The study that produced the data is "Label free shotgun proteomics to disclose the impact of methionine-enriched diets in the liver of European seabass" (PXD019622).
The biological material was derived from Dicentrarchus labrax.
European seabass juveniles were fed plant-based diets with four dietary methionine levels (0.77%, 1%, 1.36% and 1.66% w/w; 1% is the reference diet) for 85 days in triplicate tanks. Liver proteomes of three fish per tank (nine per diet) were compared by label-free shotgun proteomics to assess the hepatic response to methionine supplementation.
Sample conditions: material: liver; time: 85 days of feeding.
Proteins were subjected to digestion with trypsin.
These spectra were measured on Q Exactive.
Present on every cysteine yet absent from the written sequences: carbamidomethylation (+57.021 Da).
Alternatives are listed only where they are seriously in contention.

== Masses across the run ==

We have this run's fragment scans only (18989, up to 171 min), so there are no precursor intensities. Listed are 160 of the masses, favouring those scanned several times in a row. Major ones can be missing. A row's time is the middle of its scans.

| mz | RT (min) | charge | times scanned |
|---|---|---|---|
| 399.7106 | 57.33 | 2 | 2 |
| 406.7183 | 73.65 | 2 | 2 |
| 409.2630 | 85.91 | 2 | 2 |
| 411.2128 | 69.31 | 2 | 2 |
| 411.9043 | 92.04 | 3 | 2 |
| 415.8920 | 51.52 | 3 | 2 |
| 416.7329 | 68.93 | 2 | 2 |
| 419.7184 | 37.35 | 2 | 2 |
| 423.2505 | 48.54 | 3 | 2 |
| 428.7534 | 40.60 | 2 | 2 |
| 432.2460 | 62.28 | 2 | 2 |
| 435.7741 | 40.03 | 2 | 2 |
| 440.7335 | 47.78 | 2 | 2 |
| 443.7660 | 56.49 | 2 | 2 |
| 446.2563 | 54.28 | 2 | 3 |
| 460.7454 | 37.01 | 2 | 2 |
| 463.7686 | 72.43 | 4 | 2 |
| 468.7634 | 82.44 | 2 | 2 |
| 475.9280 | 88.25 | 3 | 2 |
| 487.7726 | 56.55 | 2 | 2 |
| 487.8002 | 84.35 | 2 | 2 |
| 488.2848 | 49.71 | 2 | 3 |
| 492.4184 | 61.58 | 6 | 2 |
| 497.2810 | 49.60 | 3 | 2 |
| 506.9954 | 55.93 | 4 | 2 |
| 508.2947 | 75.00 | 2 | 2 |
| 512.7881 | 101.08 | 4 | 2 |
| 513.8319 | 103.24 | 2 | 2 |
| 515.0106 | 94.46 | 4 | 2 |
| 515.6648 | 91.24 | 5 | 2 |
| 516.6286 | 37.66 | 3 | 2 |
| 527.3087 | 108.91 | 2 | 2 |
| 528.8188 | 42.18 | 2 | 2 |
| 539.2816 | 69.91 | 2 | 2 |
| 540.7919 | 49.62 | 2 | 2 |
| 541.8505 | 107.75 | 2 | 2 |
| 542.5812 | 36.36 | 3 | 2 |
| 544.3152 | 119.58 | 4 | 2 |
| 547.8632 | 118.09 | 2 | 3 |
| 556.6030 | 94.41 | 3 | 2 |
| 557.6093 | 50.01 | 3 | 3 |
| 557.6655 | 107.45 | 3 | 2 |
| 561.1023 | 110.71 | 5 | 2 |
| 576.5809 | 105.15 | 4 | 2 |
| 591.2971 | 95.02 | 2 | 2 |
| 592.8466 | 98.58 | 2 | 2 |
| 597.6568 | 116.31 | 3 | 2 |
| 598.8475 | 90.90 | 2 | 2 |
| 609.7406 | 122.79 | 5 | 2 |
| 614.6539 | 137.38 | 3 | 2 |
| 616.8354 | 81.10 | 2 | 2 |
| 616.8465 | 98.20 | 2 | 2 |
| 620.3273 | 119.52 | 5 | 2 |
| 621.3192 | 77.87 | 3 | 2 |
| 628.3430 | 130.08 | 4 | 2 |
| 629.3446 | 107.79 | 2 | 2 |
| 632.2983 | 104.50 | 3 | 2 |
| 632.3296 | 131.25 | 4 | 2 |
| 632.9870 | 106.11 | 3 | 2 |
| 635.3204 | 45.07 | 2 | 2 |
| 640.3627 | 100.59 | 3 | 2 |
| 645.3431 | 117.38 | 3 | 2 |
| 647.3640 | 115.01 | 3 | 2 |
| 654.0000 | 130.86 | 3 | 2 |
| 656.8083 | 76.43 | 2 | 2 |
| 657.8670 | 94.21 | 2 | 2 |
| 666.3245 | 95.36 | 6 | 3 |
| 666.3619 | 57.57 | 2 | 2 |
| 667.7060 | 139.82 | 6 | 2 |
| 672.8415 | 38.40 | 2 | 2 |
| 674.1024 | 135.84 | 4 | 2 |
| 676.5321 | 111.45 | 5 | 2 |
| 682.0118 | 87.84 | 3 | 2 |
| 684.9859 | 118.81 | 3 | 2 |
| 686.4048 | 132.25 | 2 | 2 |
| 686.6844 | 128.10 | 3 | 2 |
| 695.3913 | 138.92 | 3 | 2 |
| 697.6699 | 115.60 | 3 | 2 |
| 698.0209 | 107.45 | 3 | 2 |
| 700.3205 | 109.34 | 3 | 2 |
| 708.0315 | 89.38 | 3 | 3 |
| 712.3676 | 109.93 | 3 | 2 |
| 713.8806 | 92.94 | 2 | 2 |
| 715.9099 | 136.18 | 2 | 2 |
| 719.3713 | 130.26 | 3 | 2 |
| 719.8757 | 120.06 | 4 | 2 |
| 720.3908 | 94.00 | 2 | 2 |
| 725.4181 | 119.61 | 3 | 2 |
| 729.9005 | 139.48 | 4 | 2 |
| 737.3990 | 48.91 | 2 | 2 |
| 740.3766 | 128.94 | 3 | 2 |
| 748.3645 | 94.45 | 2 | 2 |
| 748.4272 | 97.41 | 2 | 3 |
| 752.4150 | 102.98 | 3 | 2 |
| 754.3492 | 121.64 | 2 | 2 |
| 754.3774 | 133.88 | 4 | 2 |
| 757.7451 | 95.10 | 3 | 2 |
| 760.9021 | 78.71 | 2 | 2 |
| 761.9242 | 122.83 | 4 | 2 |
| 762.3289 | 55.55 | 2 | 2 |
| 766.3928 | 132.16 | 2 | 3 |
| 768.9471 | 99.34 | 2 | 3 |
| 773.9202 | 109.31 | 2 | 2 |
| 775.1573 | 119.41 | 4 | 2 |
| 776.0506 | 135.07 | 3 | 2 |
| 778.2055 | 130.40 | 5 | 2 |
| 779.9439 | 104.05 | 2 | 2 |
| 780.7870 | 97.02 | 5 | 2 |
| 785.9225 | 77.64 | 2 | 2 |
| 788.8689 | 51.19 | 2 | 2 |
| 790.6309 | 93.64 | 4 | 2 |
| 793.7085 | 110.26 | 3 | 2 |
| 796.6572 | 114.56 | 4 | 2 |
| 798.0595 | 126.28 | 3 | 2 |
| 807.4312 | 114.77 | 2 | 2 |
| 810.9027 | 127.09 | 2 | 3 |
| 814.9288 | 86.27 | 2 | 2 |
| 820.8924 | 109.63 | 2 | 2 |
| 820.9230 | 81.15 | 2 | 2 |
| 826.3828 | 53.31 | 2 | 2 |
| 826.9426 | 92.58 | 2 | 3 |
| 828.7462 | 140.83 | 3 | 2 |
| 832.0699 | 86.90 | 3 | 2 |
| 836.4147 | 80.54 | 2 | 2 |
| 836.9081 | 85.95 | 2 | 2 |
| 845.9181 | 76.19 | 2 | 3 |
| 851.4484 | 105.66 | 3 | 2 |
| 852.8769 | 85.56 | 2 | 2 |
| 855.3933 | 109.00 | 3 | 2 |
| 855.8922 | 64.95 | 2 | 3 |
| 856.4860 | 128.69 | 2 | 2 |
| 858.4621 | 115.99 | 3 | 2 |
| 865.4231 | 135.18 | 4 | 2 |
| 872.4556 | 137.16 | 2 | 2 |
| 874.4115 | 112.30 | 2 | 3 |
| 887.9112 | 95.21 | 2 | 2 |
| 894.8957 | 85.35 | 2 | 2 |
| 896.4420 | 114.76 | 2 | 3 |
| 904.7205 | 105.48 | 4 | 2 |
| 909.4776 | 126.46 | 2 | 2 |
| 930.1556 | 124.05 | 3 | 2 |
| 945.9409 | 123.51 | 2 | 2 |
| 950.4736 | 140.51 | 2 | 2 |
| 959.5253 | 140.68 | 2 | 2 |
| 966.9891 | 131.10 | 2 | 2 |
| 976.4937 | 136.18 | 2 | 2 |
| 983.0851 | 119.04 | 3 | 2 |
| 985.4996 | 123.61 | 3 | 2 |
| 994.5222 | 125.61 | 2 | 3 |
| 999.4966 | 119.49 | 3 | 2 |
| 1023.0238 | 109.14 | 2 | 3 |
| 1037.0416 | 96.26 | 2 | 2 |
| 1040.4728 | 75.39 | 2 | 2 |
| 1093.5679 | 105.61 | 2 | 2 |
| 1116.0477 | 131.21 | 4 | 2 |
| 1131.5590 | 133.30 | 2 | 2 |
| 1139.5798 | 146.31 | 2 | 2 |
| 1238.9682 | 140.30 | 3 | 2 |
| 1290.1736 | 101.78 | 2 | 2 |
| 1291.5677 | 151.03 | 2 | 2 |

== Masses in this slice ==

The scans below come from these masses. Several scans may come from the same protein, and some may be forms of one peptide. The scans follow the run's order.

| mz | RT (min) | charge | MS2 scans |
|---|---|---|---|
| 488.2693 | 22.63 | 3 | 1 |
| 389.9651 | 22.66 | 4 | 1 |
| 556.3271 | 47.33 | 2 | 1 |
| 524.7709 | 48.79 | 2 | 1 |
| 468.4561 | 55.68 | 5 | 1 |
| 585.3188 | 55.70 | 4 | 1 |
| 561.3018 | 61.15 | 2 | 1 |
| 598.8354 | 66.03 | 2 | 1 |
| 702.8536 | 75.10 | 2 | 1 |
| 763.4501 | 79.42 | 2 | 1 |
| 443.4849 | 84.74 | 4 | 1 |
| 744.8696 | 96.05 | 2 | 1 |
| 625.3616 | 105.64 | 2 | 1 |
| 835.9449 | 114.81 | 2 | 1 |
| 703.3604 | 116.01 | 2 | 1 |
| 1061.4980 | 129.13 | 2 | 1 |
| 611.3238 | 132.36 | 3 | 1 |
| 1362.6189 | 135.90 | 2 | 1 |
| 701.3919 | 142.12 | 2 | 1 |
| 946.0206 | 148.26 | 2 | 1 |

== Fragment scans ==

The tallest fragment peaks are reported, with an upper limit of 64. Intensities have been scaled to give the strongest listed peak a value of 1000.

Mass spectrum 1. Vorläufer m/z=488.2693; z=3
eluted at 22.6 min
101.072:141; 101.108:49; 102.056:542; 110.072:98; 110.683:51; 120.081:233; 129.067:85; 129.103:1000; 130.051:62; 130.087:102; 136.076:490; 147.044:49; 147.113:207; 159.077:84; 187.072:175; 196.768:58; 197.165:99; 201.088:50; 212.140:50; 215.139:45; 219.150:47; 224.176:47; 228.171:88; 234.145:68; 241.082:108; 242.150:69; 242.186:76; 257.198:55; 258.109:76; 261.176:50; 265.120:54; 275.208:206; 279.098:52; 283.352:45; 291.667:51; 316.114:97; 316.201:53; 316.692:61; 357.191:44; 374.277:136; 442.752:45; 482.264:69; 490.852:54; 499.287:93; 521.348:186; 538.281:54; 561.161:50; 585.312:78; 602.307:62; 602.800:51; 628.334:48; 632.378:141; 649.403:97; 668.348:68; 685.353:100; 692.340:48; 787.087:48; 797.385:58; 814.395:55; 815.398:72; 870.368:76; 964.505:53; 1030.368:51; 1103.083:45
Best candidate: KLQEEGEQFVKK - 99%
From: Sterol carrier protein 2b (scp2b, A0A8C4E3E0)
Annotation: 101.072: immonium Q, 101.108: a1+, 102.056: immonium E, 120.081: immonium F, 129.103: y1-H2O+, 130.087: y1-NH3+, 147.113: y1+, 224.176: b2-H2O+, 242.186: b2+, 257.198: y2-H2O+, 261.176: y4++, 275.208: y2+, 316.114: internal EEG, 316.692: y5-NH3++, 374.277: y3+, 482.264: parent-H2O+++, 499.287: b4+, 521.348: y4+, 538.281: y9-H2O++, 602.307: y10-H2O++, 602.800: y10-NH3++, 628.334: b5+, 632.378: y5-NH3+, 649.403: y5+, 685.353: b6+, 814.395: b7+, 964.505: y8+

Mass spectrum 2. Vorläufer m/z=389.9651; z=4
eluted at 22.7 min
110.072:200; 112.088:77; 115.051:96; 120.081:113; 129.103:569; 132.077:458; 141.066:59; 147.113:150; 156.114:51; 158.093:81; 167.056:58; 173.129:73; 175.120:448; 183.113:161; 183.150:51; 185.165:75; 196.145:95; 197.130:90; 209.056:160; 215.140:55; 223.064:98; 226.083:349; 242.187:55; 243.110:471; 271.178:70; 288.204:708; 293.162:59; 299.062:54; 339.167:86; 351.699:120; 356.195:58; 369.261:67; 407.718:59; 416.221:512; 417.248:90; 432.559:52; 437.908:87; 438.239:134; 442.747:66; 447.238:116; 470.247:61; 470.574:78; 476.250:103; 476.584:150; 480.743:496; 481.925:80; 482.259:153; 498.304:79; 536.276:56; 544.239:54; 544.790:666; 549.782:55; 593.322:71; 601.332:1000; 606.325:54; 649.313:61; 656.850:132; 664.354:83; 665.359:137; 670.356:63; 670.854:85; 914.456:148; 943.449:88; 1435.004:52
Best candidate: INQLKEEREELR - 99%
From: SKICH domain-containing protein (calcoco2, A0A8C4NZ08)
Annotation: 112.088: immonium R-NH3, 158.093: y1-NH3+, 175.120: y1+, 242.187: internal LK, 243.110: internal NQ, 271.178: y2-NH3+, 288.204: y2+, 339.167: b3-NH3+, 351.699: y5++, 356.195: b3+, 416.221: y6++, 417.248: y3+, 480.743: y7++, 481.925: y11+++, 536.276: y8-NH3++, 544.239: internal EERE, 544.790: y8++, 601.332: y9++, 656.850: y10-NH3++, 665.359: y10++, 943.449: y7-NH3+

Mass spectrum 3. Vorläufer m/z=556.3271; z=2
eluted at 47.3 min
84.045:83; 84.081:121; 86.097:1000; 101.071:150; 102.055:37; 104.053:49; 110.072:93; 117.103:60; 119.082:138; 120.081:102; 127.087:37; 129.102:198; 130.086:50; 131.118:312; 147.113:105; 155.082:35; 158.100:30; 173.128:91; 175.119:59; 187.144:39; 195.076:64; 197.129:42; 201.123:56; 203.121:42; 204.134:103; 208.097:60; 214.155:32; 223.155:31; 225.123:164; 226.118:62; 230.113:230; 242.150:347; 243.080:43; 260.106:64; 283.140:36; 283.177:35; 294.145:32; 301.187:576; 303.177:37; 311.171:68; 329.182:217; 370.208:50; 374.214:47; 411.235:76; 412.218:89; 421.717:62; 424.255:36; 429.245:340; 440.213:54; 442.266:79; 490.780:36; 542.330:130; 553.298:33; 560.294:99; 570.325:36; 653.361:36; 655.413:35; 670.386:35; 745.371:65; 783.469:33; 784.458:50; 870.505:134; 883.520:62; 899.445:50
Best candidate: LQSLQLQPGK - 99%
From: Sterol carrier protein 2b (scp2b, A0A8C4E3E0)
Annotation: 84.045: immonium Q-NH3, 84.081: immonium K-NH3, 86.097: immonium L/I, 101.071: immonium Q, 127.087: internal PG-CO, 129.102: y1-H2O+, 130.086: y1-NH3+, 147.113: y1+, 155.082: internal PG, 173.128: internal SL-CO, 201.123: internal SL, 204.134: y2+, 214.155: a2+, 225.123: b2-NH3+, 226.118: internal QP, 242.150: b2+, 283.140: internal QPG, 283.177: y3-H2O+, 301.187: y3+, 311.171: b3-H2O+, 329.182: b3+, 370.208: internal QLQ, 411.235: y4-H2O+, 412.218: y4-NH3+, 424.255: b4-H2O+, 429.245: y4+, 442.266: b4+, 490.780: y9-H2O++, 542.330: y5+, 553.298: b5-NH3+, 570.325: b5+, 653.361: y6-NH3+, 670.386: y6+, 783.469: y7+, 870.505: y8+
Probable co-eluting peptide: LTGPGQWAGAR (2+), giving 175.119: y1+, 303.177: y3+, 374.214: y4+, 560.294: y5+, 745.371: y7+, 899.445: y9+

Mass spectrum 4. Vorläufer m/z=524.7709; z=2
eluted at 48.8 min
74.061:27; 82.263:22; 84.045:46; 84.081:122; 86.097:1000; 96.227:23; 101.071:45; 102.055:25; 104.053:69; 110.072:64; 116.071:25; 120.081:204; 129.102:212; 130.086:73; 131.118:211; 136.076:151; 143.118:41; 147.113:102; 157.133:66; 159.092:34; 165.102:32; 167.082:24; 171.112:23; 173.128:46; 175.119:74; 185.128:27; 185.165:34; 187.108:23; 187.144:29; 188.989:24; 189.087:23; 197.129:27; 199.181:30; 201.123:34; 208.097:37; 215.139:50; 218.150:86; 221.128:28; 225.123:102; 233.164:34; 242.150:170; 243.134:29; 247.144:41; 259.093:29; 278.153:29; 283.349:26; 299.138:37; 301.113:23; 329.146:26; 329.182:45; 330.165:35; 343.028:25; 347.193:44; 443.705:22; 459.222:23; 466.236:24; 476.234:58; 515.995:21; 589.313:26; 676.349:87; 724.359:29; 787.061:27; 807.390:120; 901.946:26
Best candidate: LQMSLEEAK - 99%
From: Cingulin like 1 (CGNL1, A0A8C4F7V5)
Annotation: 84.045: immonium E-H2O, 84.081: immonium K-NH3, 86.097: immonium L/I, 101.071: immonium Q, 102.055: immonium E, 104.053: immonium M, 129.102: y1-H2O+, 130.086: y1-NH3+, 147.113: y1+, 201.123: y2-NH3+, 215.139: internal LE-CO, 218.150: y2+, 225.123: b2-NH3+, 242.150: b2+, 243.134: internal LE, 259.093: internal EE, 329.182: y3-H2O+, 330.165: y3-NH3+, 347.193: y3+, 459.222: y8-H2O++, 476.234: y4+, 589.313: y5+, 676.349: y6+, 807.390: y7+

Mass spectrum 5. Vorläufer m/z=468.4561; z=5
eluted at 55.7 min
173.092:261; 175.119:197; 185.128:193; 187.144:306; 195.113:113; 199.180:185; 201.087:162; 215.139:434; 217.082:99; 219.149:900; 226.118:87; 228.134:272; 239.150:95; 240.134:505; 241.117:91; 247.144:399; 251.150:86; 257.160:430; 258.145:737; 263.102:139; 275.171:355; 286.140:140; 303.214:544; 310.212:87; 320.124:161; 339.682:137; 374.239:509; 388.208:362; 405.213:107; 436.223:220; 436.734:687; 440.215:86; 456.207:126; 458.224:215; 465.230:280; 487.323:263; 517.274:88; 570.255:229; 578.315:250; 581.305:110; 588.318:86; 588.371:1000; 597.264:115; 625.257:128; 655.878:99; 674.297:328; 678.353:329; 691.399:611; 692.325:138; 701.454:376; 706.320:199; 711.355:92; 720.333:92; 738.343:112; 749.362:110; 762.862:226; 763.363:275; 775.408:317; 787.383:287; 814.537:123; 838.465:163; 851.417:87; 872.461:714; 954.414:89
Best candidate: IAEKESEIEDKDHLITLVQK - 90%
From: SKICH domain-containing protein (calcoco2, A0A8C4NZ08)
Annotation: 185.128: b2+, 257.160: y2-H2O+, 258.145: y2-NH3+, 275.171: y2+, 374.239: y3+, 458.224: internal AEKE, 487.323: y4+, 588.371: y5+, 701.454: y6+, 762.862: b13++, 763.363: b13++ 13C, 787.383: b7+, 814.537: y7+

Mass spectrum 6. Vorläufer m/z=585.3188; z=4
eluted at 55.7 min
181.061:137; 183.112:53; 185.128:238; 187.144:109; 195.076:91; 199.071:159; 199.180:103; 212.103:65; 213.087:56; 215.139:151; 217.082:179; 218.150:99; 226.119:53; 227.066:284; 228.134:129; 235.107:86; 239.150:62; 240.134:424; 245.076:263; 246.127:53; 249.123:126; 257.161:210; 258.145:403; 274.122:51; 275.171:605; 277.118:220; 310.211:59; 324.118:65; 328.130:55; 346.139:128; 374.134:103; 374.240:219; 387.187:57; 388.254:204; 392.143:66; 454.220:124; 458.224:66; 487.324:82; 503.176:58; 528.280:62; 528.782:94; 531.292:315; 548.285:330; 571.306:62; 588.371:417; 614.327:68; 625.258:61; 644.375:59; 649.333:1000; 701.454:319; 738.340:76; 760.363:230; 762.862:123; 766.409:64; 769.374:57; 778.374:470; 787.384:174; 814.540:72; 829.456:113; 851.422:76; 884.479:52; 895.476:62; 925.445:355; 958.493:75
The same neutral mass as scan 5, at another charge and at about the same time. Shared peaks include that scan's b7+, b13++, y2+, y3+, y4+, y5+, y6+ and y7+.
Best candidate: IAEKESEIEDKDHLITLVQK - 90%
From: SKICH domain-containing protein (calcoco2, A0A8C4NZ08)
Annotation: 185.128: b2+, 257.161: y2-H2O+, 258.145: y2-NH3+, 275.171: y2+, 374.240: y3+, 387.187: internal EKE, 458.224: internal AEKE, 487.324: y4+, 571.306: b5+, 588.371: y5+, 701.454: y6+, 762.862: b13++, 769.374: b7-H2O+, 787.384: b7+, 814.540: y7+, 884.479: y15++
Probable co-eluting peptide: EDFETCLGAK (2+), giving 218.150: y2+, 245.076: b2+, 388.254: y4+, 392.143: b3+, 548.285: y5+, 649.333: y6+, 778.374: y7+, 925.445: y8+

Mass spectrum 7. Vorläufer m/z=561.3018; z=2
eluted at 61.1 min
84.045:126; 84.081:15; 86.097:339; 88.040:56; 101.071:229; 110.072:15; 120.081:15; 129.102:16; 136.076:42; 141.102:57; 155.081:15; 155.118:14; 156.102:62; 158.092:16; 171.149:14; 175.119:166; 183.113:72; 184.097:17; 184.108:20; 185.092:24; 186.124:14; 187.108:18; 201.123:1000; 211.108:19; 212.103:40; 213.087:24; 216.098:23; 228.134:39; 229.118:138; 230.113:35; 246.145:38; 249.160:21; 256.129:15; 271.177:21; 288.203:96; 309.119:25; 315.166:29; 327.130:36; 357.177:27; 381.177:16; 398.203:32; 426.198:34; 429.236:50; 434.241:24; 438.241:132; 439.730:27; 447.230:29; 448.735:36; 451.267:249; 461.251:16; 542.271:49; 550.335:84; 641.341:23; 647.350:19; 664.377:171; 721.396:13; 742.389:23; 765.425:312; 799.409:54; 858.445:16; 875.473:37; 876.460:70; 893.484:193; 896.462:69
Best candidate: DIQTNVYIR - 99%
From: 26S proteasome non-ATPase regulatory subunit 8 (psmd8, A0A8P4KF34)
Annotation: 84.045: immonium Q-NH3, 86.097: immonium L/I, 88.040: a1+, 101.071: immonium Q, 136.076: immonium Y, 158.092: y1-NH3+, 175.119: y1+, 201.123: a2+, 211.108: b2-H2O+, 212.103: internal QT-H2O, 216.098: internal TN, 229.118: b2+, 230.113: internal QT, 271.177: y2-NH3+, 288.203: y2+, 315.166: internal TNV, 357.177: b3+, 434.241: y3-NH3+, 438.241: y7-H2O++, 451.267: y3+, 550.335: y4+, 647.350: y5-NH3+, 664.377: y5+, 765.425: y6+, 875.473: y7-H2O+, 876.460: y7-NH3+, 893.484: y7+

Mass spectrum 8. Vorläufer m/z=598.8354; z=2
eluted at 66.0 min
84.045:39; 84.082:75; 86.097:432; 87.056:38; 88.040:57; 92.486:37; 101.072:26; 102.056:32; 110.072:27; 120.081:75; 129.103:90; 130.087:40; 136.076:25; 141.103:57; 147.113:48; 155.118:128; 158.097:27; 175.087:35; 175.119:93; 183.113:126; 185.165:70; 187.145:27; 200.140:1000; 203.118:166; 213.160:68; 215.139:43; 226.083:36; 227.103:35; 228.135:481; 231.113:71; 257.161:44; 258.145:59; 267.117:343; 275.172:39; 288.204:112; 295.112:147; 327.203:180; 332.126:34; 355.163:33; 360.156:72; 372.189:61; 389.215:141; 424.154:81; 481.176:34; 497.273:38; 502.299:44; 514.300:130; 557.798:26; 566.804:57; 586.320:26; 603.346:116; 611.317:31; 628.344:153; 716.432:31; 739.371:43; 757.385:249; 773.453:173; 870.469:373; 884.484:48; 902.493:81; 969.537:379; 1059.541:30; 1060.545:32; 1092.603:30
Best candidate: NIVLENPEIR - 99%
From: protein-glutamine gamma-glutamyltransferase (TGM2, E6ZFH4)
Annotation: 84.045: immonium E-H2O, 86.097: immonium L/I, 87.056: a1+, 102.056: immonium E, 175.119: y1+, 185.165: internal IV-CO, 200.140: a2+, 213.160: internal IV, 227.103: internal PE, 228.135: b2+, 288.204: y2+, 327.203: b3+, 497.273: y4-NH3+, 514.300: y4+, 611.317: y5-NH3+, 628.344: y5+, 739.371: y6-H2O+, 757.385: y6+, 870.469: y7+, 969.537: y8+
Probable co-eluting peptide: M[Oxidation]FEGLTLNQK (2+), giving 147.113: y1+, 275.172: y2+, 295.112: b2+, 389.215: y3+, 424.154: b3+, 481.176: b4+, 502.299: y4+, 603.346: y5+, 716.432: y6+, 773.453: y7+, 902.493: y8+

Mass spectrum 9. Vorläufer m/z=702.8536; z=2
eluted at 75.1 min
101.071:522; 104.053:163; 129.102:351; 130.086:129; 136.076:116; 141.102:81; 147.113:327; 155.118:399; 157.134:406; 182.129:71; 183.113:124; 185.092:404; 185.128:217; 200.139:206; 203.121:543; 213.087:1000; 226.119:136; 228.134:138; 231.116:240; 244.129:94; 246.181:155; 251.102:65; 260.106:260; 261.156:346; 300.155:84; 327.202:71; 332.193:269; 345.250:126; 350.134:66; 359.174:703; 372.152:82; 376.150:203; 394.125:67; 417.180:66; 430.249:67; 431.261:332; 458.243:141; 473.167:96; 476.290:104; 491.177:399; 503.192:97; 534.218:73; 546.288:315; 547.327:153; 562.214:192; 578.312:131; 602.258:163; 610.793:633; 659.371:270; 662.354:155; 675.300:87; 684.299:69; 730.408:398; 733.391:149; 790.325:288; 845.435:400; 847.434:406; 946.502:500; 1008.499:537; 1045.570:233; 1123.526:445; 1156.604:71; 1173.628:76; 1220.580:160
Best candidate: unknown
Part of the spectrum fits: VMQVVNADAMVVK (2+), giving 147.113: y1+, 231.116: b2+, 246.181: y2+, 345.250: y3+, 359.174: b3+, 458.243: b4+, 476.290: y4+, 547.327: y5+, 662.354: y6+, 733.391: y7+, 847.434: y8+, 946.502: y9+, 1045.570: y10+, 1173.628: y11+

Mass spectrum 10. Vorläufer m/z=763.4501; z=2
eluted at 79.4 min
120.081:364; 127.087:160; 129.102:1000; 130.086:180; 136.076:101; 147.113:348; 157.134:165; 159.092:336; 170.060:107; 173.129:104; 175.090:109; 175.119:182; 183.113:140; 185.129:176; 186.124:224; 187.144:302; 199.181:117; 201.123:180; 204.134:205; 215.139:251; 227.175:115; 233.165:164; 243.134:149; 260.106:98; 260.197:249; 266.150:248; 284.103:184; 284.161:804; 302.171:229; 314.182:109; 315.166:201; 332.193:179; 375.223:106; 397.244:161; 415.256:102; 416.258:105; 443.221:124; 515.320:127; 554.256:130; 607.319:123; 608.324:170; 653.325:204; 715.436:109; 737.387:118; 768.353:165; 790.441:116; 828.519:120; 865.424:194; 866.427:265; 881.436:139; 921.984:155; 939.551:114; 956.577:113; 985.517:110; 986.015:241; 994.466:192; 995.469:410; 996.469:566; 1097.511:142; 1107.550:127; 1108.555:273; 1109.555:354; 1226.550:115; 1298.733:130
Best candidate: VKDNIQLLQVDLK - 90%
From: SKICH domain-containing protein (calcoco2, A0A8C4NZ08)
Annotation: 129.102: y1-H2O+, 130.086: y1-NH3+, 147.113: y1+, 260.197: y2+, 375.223: y3+, 715.436: y6+, 828.519: y7+, 939.551: y8-NH3+, 956.577: y8+, 1298.733: y11+

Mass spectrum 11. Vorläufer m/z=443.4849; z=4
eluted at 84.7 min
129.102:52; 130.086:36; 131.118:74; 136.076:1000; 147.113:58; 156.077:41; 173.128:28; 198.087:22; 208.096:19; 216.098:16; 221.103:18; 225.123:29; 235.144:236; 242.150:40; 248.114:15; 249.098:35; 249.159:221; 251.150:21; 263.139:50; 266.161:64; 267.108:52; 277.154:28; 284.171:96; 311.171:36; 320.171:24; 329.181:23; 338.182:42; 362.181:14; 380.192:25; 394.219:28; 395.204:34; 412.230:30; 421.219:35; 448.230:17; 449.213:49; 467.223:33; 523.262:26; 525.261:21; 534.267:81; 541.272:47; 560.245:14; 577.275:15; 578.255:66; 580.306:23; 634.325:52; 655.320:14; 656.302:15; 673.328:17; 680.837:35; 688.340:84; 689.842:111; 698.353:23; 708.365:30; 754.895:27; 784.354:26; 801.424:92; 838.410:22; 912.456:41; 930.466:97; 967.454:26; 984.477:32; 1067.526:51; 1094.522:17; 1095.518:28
Best candidate: VYLQSLHELFEQHK - 99%
From: Acyltransferase (mogat3a, A0A8P4KJZ7)
Annotation: 129.102: y1-H2O+, 130.086: y1-NH3+, 136.076: immonium Y, 147.113: y1+, 198.087: internal QS-H2O, 216.098: internal QS, 235.144: a2+, 242.150: internal LQ, 249.098: internal HE-H2O, 249.159: internal YL-CO, 251.150: internal LH, 263.139: b2+, 266.161: y2-H2O+, 267.108: internal HE, 277.154: internal YL, 284.171: y2+, 311.171: internal LQS-H2O, 320.171: internal SLH-H2O, 329.181: internal LQS, 338.182: internal SLH, 362.181: internal LHE-H2O, 380.192: internal LHE, 394.219: y3-H2O+, 395.204: y3-NH3+, 412.230: y3+, 467.223: internal SLHE, 523.262: y4-H2O+, 525.261: y8-H2O++, 534.267: y8++, 541.272: y4+, 634.325: y10++, 688.340: y5+, 689.842: y11-NH3++, 698.353: y11++, 754.895: y12++, 801.424: y6+, 912.456: y7-H2O+, 930.466: y7+, 1067.526: y8+

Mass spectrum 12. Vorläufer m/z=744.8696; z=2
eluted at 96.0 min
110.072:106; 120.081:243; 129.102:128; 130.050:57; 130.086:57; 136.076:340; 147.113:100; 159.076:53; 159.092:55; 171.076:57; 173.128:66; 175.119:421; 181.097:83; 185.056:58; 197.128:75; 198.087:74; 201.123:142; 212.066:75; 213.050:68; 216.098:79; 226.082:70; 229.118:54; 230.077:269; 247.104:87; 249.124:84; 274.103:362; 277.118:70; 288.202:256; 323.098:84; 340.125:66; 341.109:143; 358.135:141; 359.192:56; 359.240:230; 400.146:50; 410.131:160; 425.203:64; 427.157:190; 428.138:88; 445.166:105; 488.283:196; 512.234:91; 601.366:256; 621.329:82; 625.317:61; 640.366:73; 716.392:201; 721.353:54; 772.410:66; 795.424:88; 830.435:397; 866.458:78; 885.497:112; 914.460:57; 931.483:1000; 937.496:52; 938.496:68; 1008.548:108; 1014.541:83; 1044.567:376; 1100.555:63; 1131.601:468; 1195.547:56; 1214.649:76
Best candidate: DNQSLTNDIEALR - 99%
From: SKICH domain-containing protein (calcoco2, A0A8C4NZ08)
Annotation: 173.128: internal SL-CO, 175.119: y1+, 198.087: internal QS-H2O, 201.123: internal SL, 212.066: b2-H2O+, 213.050: b2-NH3+, 216.098: internal QS, 229.118: internal DI, 230.077: b2+, 288.202: y2+, 340.125: b3-H2O+, 341.109: b3-NH3+, 358.135: b3+, 359.240: y3+, 427.157: b4-H2O+, 428.138: b4-NH3+, 445.166: b4+, 488.283: y4+, 601.366: y5+, 621.329: y11-H2O++, 716.392: y6+, 830.435: y7+, 914.460: y8-NH3+, 931.483: y8+, 1044.567: y9+, 1131.601: y10+

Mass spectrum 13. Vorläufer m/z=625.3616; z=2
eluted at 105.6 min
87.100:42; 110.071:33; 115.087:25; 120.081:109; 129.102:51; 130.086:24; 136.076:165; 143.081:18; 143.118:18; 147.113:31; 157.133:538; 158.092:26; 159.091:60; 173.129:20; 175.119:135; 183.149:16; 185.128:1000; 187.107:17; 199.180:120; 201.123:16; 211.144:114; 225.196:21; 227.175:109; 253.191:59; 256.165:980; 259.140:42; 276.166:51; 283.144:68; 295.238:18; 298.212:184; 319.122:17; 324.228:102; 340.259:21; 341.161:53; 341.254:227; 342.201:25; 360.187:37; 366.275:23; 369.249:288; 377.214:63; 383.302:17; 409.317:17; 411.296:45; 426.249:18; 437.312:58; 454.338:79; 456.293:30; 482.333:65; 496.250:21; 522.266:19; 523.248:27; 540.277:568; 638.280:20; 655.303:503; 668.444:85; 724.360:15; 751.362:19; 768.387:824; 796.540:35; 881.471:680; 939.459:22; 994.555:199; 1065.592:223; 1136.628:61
Best candidate: LAALLLDYTTR - 99%
From: protein-glutamine gamma-glutamyltransferase (TGM2, E6ZFH4)
Annotation: 115.087: internal AA-CO, 136.076: immonium Y, 143.081: internal AA, 157.133: a2+, 158.092: y1-NH3+, 175.119: y1+, 185.128: b2+, 199.180: internal LL-CO, 227.175: internal LL, 256.165: b3+, 259.140: y2-NH3+, 276.166: y2+, 298.212: internal ALL, 340.259: internal LLL, 341.254: a4+, 342.201: internal LLD, 360.187: y3-NH3+, 369.249: b4+, 377.214: y3+, 411.296: internal ALLL, 454.338: a5+, 482.333: b5+, 522.266: y4-H2O+, 523.248: y4-NH3+, 540.277: y4+, 638.280: y5-NH3+, 655.303: y5+, 751.362: y6-NH3+, 768.387: y6+, 881.471: y7+, 994.555: y8+, 1065.592: y9+, 1136.628: y10+

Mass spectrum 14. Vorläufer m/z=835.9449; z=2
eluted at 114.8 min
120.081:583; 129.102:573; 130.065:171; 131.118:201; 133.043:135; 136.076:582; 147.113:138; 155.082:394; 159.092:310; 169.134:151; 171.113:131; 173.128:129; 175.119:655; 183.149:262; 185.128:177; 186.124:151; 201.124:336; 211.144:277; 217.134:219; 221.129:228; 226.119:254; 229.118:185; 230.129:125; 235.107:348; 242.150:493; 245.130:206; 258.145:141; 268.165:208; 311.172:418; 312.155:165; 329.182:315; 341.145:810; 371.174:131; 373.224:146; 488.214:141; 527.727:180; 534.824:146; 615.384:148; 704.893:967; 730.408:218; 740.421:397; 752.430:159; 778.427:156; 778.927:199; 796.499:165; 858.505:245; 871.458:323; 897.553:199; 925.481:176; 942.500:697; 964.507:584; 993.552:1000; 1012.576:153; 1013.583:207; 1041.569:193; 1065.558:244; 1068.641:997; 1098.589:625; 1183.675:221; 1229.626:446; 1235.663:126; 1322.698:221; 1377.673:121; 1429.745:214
Best candidate: LQSIMGVAMPLFHAR - 99%
From: Acyltransferase (mogat3a, A0A8P4KJZ7)
Annotation: 120.081: immonium F, 175.119: y1+, 242.150: b2+, 311.172: b3-H2O+, 312.155: b3-NH3+, 329.182: b3+, 740.421: y6+, 871.458: y7+, 942.500: y8+, 1041.569: y9+, 1098.589: y10+, 1229.626: y11+, 1429.745: y13+

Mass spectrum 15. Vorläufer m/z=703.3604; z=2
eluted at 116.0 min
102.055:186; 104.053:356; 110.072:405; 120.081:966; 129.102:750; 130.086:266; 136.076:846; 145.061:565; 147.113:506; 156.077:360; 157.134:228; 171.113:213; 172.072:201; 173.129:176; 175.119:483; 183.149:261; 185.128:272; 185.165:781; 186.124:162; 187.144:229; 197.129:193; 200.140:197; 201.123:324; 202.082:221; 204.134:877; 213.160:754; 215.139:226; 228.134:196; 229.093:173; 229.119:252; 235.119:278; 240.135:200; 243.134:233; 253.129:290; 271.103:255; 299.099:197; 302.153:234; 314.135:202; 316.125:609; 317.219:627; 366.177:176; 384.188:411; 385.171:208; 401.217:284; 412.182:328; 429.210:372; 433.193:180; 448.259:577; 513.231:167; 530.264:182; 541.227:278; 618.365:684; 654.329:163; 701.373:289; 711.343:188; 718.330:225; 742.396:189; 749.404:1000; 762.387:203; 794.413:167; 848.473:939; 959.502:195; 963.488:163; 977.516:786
Best candidate: SGGNLEVMGLMLGK - 99%
From: COP9 signalosome complex subunit 5 (COPS5, E6ZIP7)
Annotation: 102.055: immonium E, 104.053: immonium M, 129.102: y1-H2O+, 130.086: y1-NH3+, 145.061: b2+, 147.113: y1+, 171.113: internal GL, 172.072: internal GN, 186.124: y2-H2O+, 200.140: internal NL-CO, 201.123: internal EV-CO, 202.082: b3+, 204.134: y2+, 215.139: internal LE-CO, 228.134: internal NL, 229.093: internal GGN, 229.119: internal EV, 243.134: internal LE, 299.099: b4-NH3+, 302.153: internal MGL, 316.125: b4+, 317.219: y3+, 401.217: a5+, 412.182: b5-NH3+, 429.210: b5+, 433.193: internal MGLM, 448.259: y4+, 541.227: b6-NH3+, 618.365: y6+, 749.404: y7+, 848.473: y8+, 959.502: y9-H2O+, 977.516: y9+

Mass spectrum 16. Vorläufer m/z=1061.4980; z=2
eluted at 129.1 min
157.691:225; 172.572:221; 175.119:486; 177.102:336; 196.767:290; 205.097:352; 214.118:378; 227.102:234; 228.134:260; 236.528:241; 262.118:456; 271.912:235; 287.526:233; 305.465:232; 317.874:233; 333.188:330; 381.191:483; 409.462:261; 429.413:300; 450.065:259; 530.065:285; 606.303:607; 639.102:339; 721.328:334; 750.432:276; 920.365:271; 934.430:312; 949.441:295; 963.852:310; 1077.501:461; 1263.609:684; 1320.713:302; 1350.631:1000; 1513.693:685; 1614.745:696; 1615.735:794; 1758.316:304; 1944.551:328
Best candidate: GFGFVTYSSVQEVDAAMSAR - 99%
From: RRM domain-containing protein (hnrnpa1b, A0A8C4GFK1)
Annotation: 175.119: y1+, 177.102: a2+, 205.097: b2+, 228.134: internal VQ, 262.118: b3+, 333.188: y3+, 606.303: y6+, 721.328: y7+, 949.441: y9+, 1077.501: y10+, 1263.609: y12+, 1350.631: y13+, 1513.693: y14+, 1614.745: y15+, 1615.735: y15+ 13C

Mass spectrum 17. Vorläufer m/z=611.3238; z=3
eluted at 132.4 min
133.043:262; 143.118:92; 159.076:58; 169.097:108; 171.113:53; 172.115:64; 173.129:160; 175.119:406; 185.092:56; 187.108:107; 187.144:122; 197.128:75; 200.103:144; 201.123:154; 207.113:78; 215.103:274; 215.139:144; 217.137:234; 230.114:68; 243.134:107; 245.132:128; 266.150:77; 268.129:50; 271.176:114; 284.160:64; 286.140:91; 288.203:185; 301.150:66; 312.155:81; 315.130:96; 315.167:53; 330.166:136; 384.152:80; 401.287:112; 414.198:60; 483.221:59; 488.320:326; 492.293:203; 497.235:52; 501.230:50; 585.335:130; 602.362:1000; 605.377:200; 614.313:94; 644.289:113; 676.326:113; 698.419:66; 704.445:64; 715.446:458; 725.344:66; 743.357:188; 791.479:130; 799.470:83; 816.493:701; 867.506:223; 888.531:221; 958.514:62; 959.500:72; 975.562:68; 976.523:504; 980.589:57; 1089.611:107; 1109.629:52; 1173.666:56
Best candidate: VDAQSLEICTLNSIIR - 99%
From: SKICH domain-containing protein (calcoco2, A0A8C4NZ08)
Annotation: 133.043: immonium C(cam), 173.129: internal SL-CO, 175.119: y1+, 187.108: a2+, 187.144: internal TL-CO, 197.128: internal TL-H2O, 200.103: internal AQ, 201.123: internal SL, 215.103: b2+, 215.139: internal TL, 243.134: internal LE, 268.129: b3-H2O+, 271.176: y2-NH3+, 286.140: b3+, 288.203: y2+, 312.155: internal SLE-H2O, 315.130: internal DAQ, 315.167: internal LNS, 330.166: internal SLE, 401.287: y3+, 414.198: b4+, 483.221: b5-H2O+, 488.320: y4+, 501.230: b5+, 585.335: y5-NH3+, 602.362: y5+, 614.313: b6+, 698.419: y6-NH3+, 715.446: y6+, 725.344: b7-H2O+, 743.357: b7+, 799.470: y7-NH3+, 816.493: y7+, 958.514: y8-H2O+, 959.500: y8-NH3+, 976.523: y8+, 1089.611: y9+

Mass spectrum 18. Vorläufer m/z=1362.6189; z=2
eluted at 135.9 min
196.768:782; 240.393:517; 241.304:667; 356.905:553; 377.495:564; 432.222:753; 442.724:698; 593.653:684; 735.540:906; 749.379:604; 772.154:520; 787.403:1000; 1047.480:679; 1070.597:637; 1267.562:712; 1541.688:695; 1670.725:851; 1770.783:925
Best candidate: LYFAGTETATEWSGYMEGAVQAGER - 60%
From: Amine oxidase (mao, A0A8P4KMH3), if the peptide is right
Annotation: 432.222: y4+, 787.403: y8+, 1047.480: y10+, 1267.562: y12+, 1770.783: y16+

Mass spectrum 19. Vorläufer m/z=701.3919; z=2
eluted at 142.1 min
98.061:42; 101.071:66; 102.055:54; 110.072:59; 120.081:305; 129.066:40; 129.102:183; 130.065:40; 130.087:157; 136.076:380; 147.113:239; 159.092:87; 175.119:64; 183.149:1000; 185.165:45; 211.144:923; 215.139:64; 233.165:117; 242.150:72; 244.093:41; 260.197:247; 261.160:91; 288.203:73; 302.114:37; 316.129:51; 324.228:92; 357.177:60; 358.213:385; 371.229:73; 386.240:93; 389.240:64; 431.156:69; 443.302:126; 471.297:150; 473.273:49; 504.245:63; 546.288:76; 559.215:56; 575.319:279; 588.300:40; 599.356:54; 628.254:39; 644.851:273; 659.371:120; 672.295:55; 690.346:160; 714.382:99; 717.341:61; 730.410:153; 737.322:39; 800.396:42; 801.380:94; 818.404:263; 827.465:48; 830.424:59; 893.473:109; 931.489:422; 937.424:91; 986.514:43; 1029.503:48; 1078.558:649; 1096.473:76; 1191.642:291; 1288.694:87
Best candidate: IPLFLQDWELK - 99%
From: Lectin, mannose-binding 2-like b (LOC127375564, A0A8P4KPY5)
Annotation: 101.071: immonium Q, 102.055: immonium E, 120.081: immonium F, 129.102: y1-H2O+, 130.087: y1-NH3+, 147.113: y1+, 159.092: immonium W, 183.149: a2+, 211.144: b2+, 233.165: internal LF-CO, 242.150: internal LQ, 244.093: internal QD, 260.197: y2+, 261.160: internal LF, 302.114: internal DW, 316.129: internal WE, 324.228: b3+, 357.177: internal LQD, 358.213: internal PLF, 371.229: y3-H2O+, 389.240: y3+, 431.156: internal DWE, 443.302: a4+, 471.297: b4+, 504.245: internal FLQD, 559.215: internal QDWE, 575.319: y4+, 599.356: internal PLFLQ, 644.851: y10++, 690.346: y5+, 714.382: internal PLFLQD, 800.396: y6-H2O+, 801.380: y6-NH3+, 818.404: y6+, 827.465: b7+, 931.489: y7+, 1078.558: y8+, 1191.642: y9+, 1288.694: y10+

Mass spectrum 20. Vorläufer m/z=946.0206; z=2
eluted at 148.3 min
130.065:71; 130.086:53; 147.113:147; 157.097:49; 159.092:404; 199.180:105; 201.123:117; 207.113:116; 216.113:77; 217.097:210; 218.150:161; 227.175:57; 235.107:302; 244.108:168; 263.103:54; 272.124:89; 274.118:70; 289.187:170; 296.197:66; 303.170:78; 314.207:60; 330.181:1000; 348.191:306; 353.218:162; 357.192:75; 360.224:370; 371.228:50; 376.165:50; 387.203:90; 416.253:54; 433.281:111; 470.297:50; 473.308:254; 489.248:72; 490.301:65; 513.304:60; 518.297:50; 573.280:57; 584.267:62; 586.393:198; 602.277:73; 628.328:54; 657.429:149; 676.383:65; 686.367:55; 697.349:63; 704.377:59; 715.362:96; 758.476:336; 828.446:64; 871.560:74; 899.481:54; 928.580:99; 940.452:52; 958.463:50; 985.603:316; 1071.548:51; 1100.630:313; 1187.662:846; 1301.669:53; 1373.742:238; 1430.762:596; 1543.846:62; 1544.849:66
Best candidate: FSLLGWSDGGITALIAAAK - 99%
From: AB hydrolase-1 domain-containing protein (bphl, A0A8P4G775)
Annotation: 130.086: y1-NH3+, 147.113: y1+, 159.092: immonium W, 199.180: internal LL-CO, 201.123: y2-NH3+, 207.113: a2+, 216.113: internal GW-CO, 217.097: b2-H2O+, 218.150: y2+, 227.175: internal LL, 235.107: b2+, 244.108: internal GW, 274.118: internal WS, 289.187: y3+, 296.197: internal SLL-H2O, 314.207: internal SLL, 330.181: b3-H2O+, 348.191: b3+, 357.192: internal LGW, 360.224: y4+, 371.228: internal SLLG, 473.308: y5+, 490.301: a5+, 518.297: b5+, 586.393: y6+, 657.429: y7+, 676.383: a6+, 686.367: b6-H2O+, 704.377: b6+, 758.476: y8+, 871.560: y9+, 928.580: y10+, 985.603: y11+, 1100.630: y12+, 1187.662: y13+, 1373.742: y14+, 1430.762: y15+, 1543.846: y16+, 1544.849: y16+ 13C

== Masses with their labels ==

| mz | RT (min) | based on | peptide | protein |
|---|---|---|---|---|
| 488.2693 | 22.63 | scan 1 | KLQEEGEQFVKK | scp2b |
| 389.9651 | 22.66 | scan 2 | INQLKEEREELR | calcoco2 |
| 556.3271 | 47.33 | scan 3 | LQSLQLQPGK | scp2b |
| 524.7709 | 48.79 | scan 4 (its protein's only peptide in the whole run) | LQMSLEEAK | CGNL1 (rests on one peptide) |
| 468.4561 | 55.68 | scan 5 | IAEKESEIEDKDHLITLVQK | calcoco2 |
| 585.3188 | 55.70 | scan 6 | IAEKESEIEDKDHLITLVQK | calcoco2 |
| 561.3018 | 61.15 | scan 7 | DIQTNVYIR | psmd8 |
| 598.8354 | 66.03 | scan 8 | NIVLENPEIR | TGM2 |
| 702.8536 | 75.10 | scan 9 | not assigned | - |
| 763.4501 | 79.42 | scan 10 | VKDNIQLLQVDLK | calcoco2 |
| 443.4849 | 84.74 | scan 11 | VYLQSLHELFEQHK | mogat3a |
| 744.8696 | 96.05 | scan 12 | DNQSLTNDIEALR | calcoco2 |
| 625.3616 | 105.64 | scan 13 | LAALLLDYTTR | TGM2 |
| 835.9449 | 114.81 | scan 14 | LQSIMGVAMPLFHAR | mogat3a |
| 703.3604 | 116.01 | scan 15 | SGGNLEVMGLMLGK | COPS5 |
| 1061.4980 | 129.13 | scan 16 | GFGFVTYSSVQEVDAAMSAR | hnrnpa1b |
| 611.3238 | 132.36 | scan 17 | VDAQSLEICTLNSIIR | calcoco2 |
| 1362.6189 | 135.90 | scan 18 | LYFAGTETATEWSGYMEGAVQAGER (uncertain) | mao, if the peptide is right |
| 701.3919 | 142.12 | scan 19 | IPLFLQDWELK | Lectin, mannose-binding 2-like b (A0A8P4KPY5) |
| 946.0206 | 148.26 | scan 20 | FSLLGWSDGGITALIAAAK | bphl |

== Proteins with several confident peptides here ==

- Scans 1 and 3: 2 peptides of Sterol carrier protein 2b (scp2b, A0A8C4E3E0). These scans cover residues 80-91 and 172-181 of its 184 residues.
- Scans 2, 5, 6, 10, 12 and 17: 5 peptides of SKICH domain-containing protein (calcoco2, A0A8C4NZ08). These scans cover residues 310-321, 324-339, 348-360, 485-504 and 512-524 of its 636 residues.
- Scans 8 and 13: 2 peptides of protein-glutamine gamma-glutamyltransferase (TGM2, E6ZFH4). These scans cover residues 456-466 and 474-483 of its 580 residues.
- Scans 11 and 14: 2 peptides of Acyltransferase (mogat3a, A0A8P4KJZ7). These scans cover residues 251-265 and 308-321 of its 335 residues.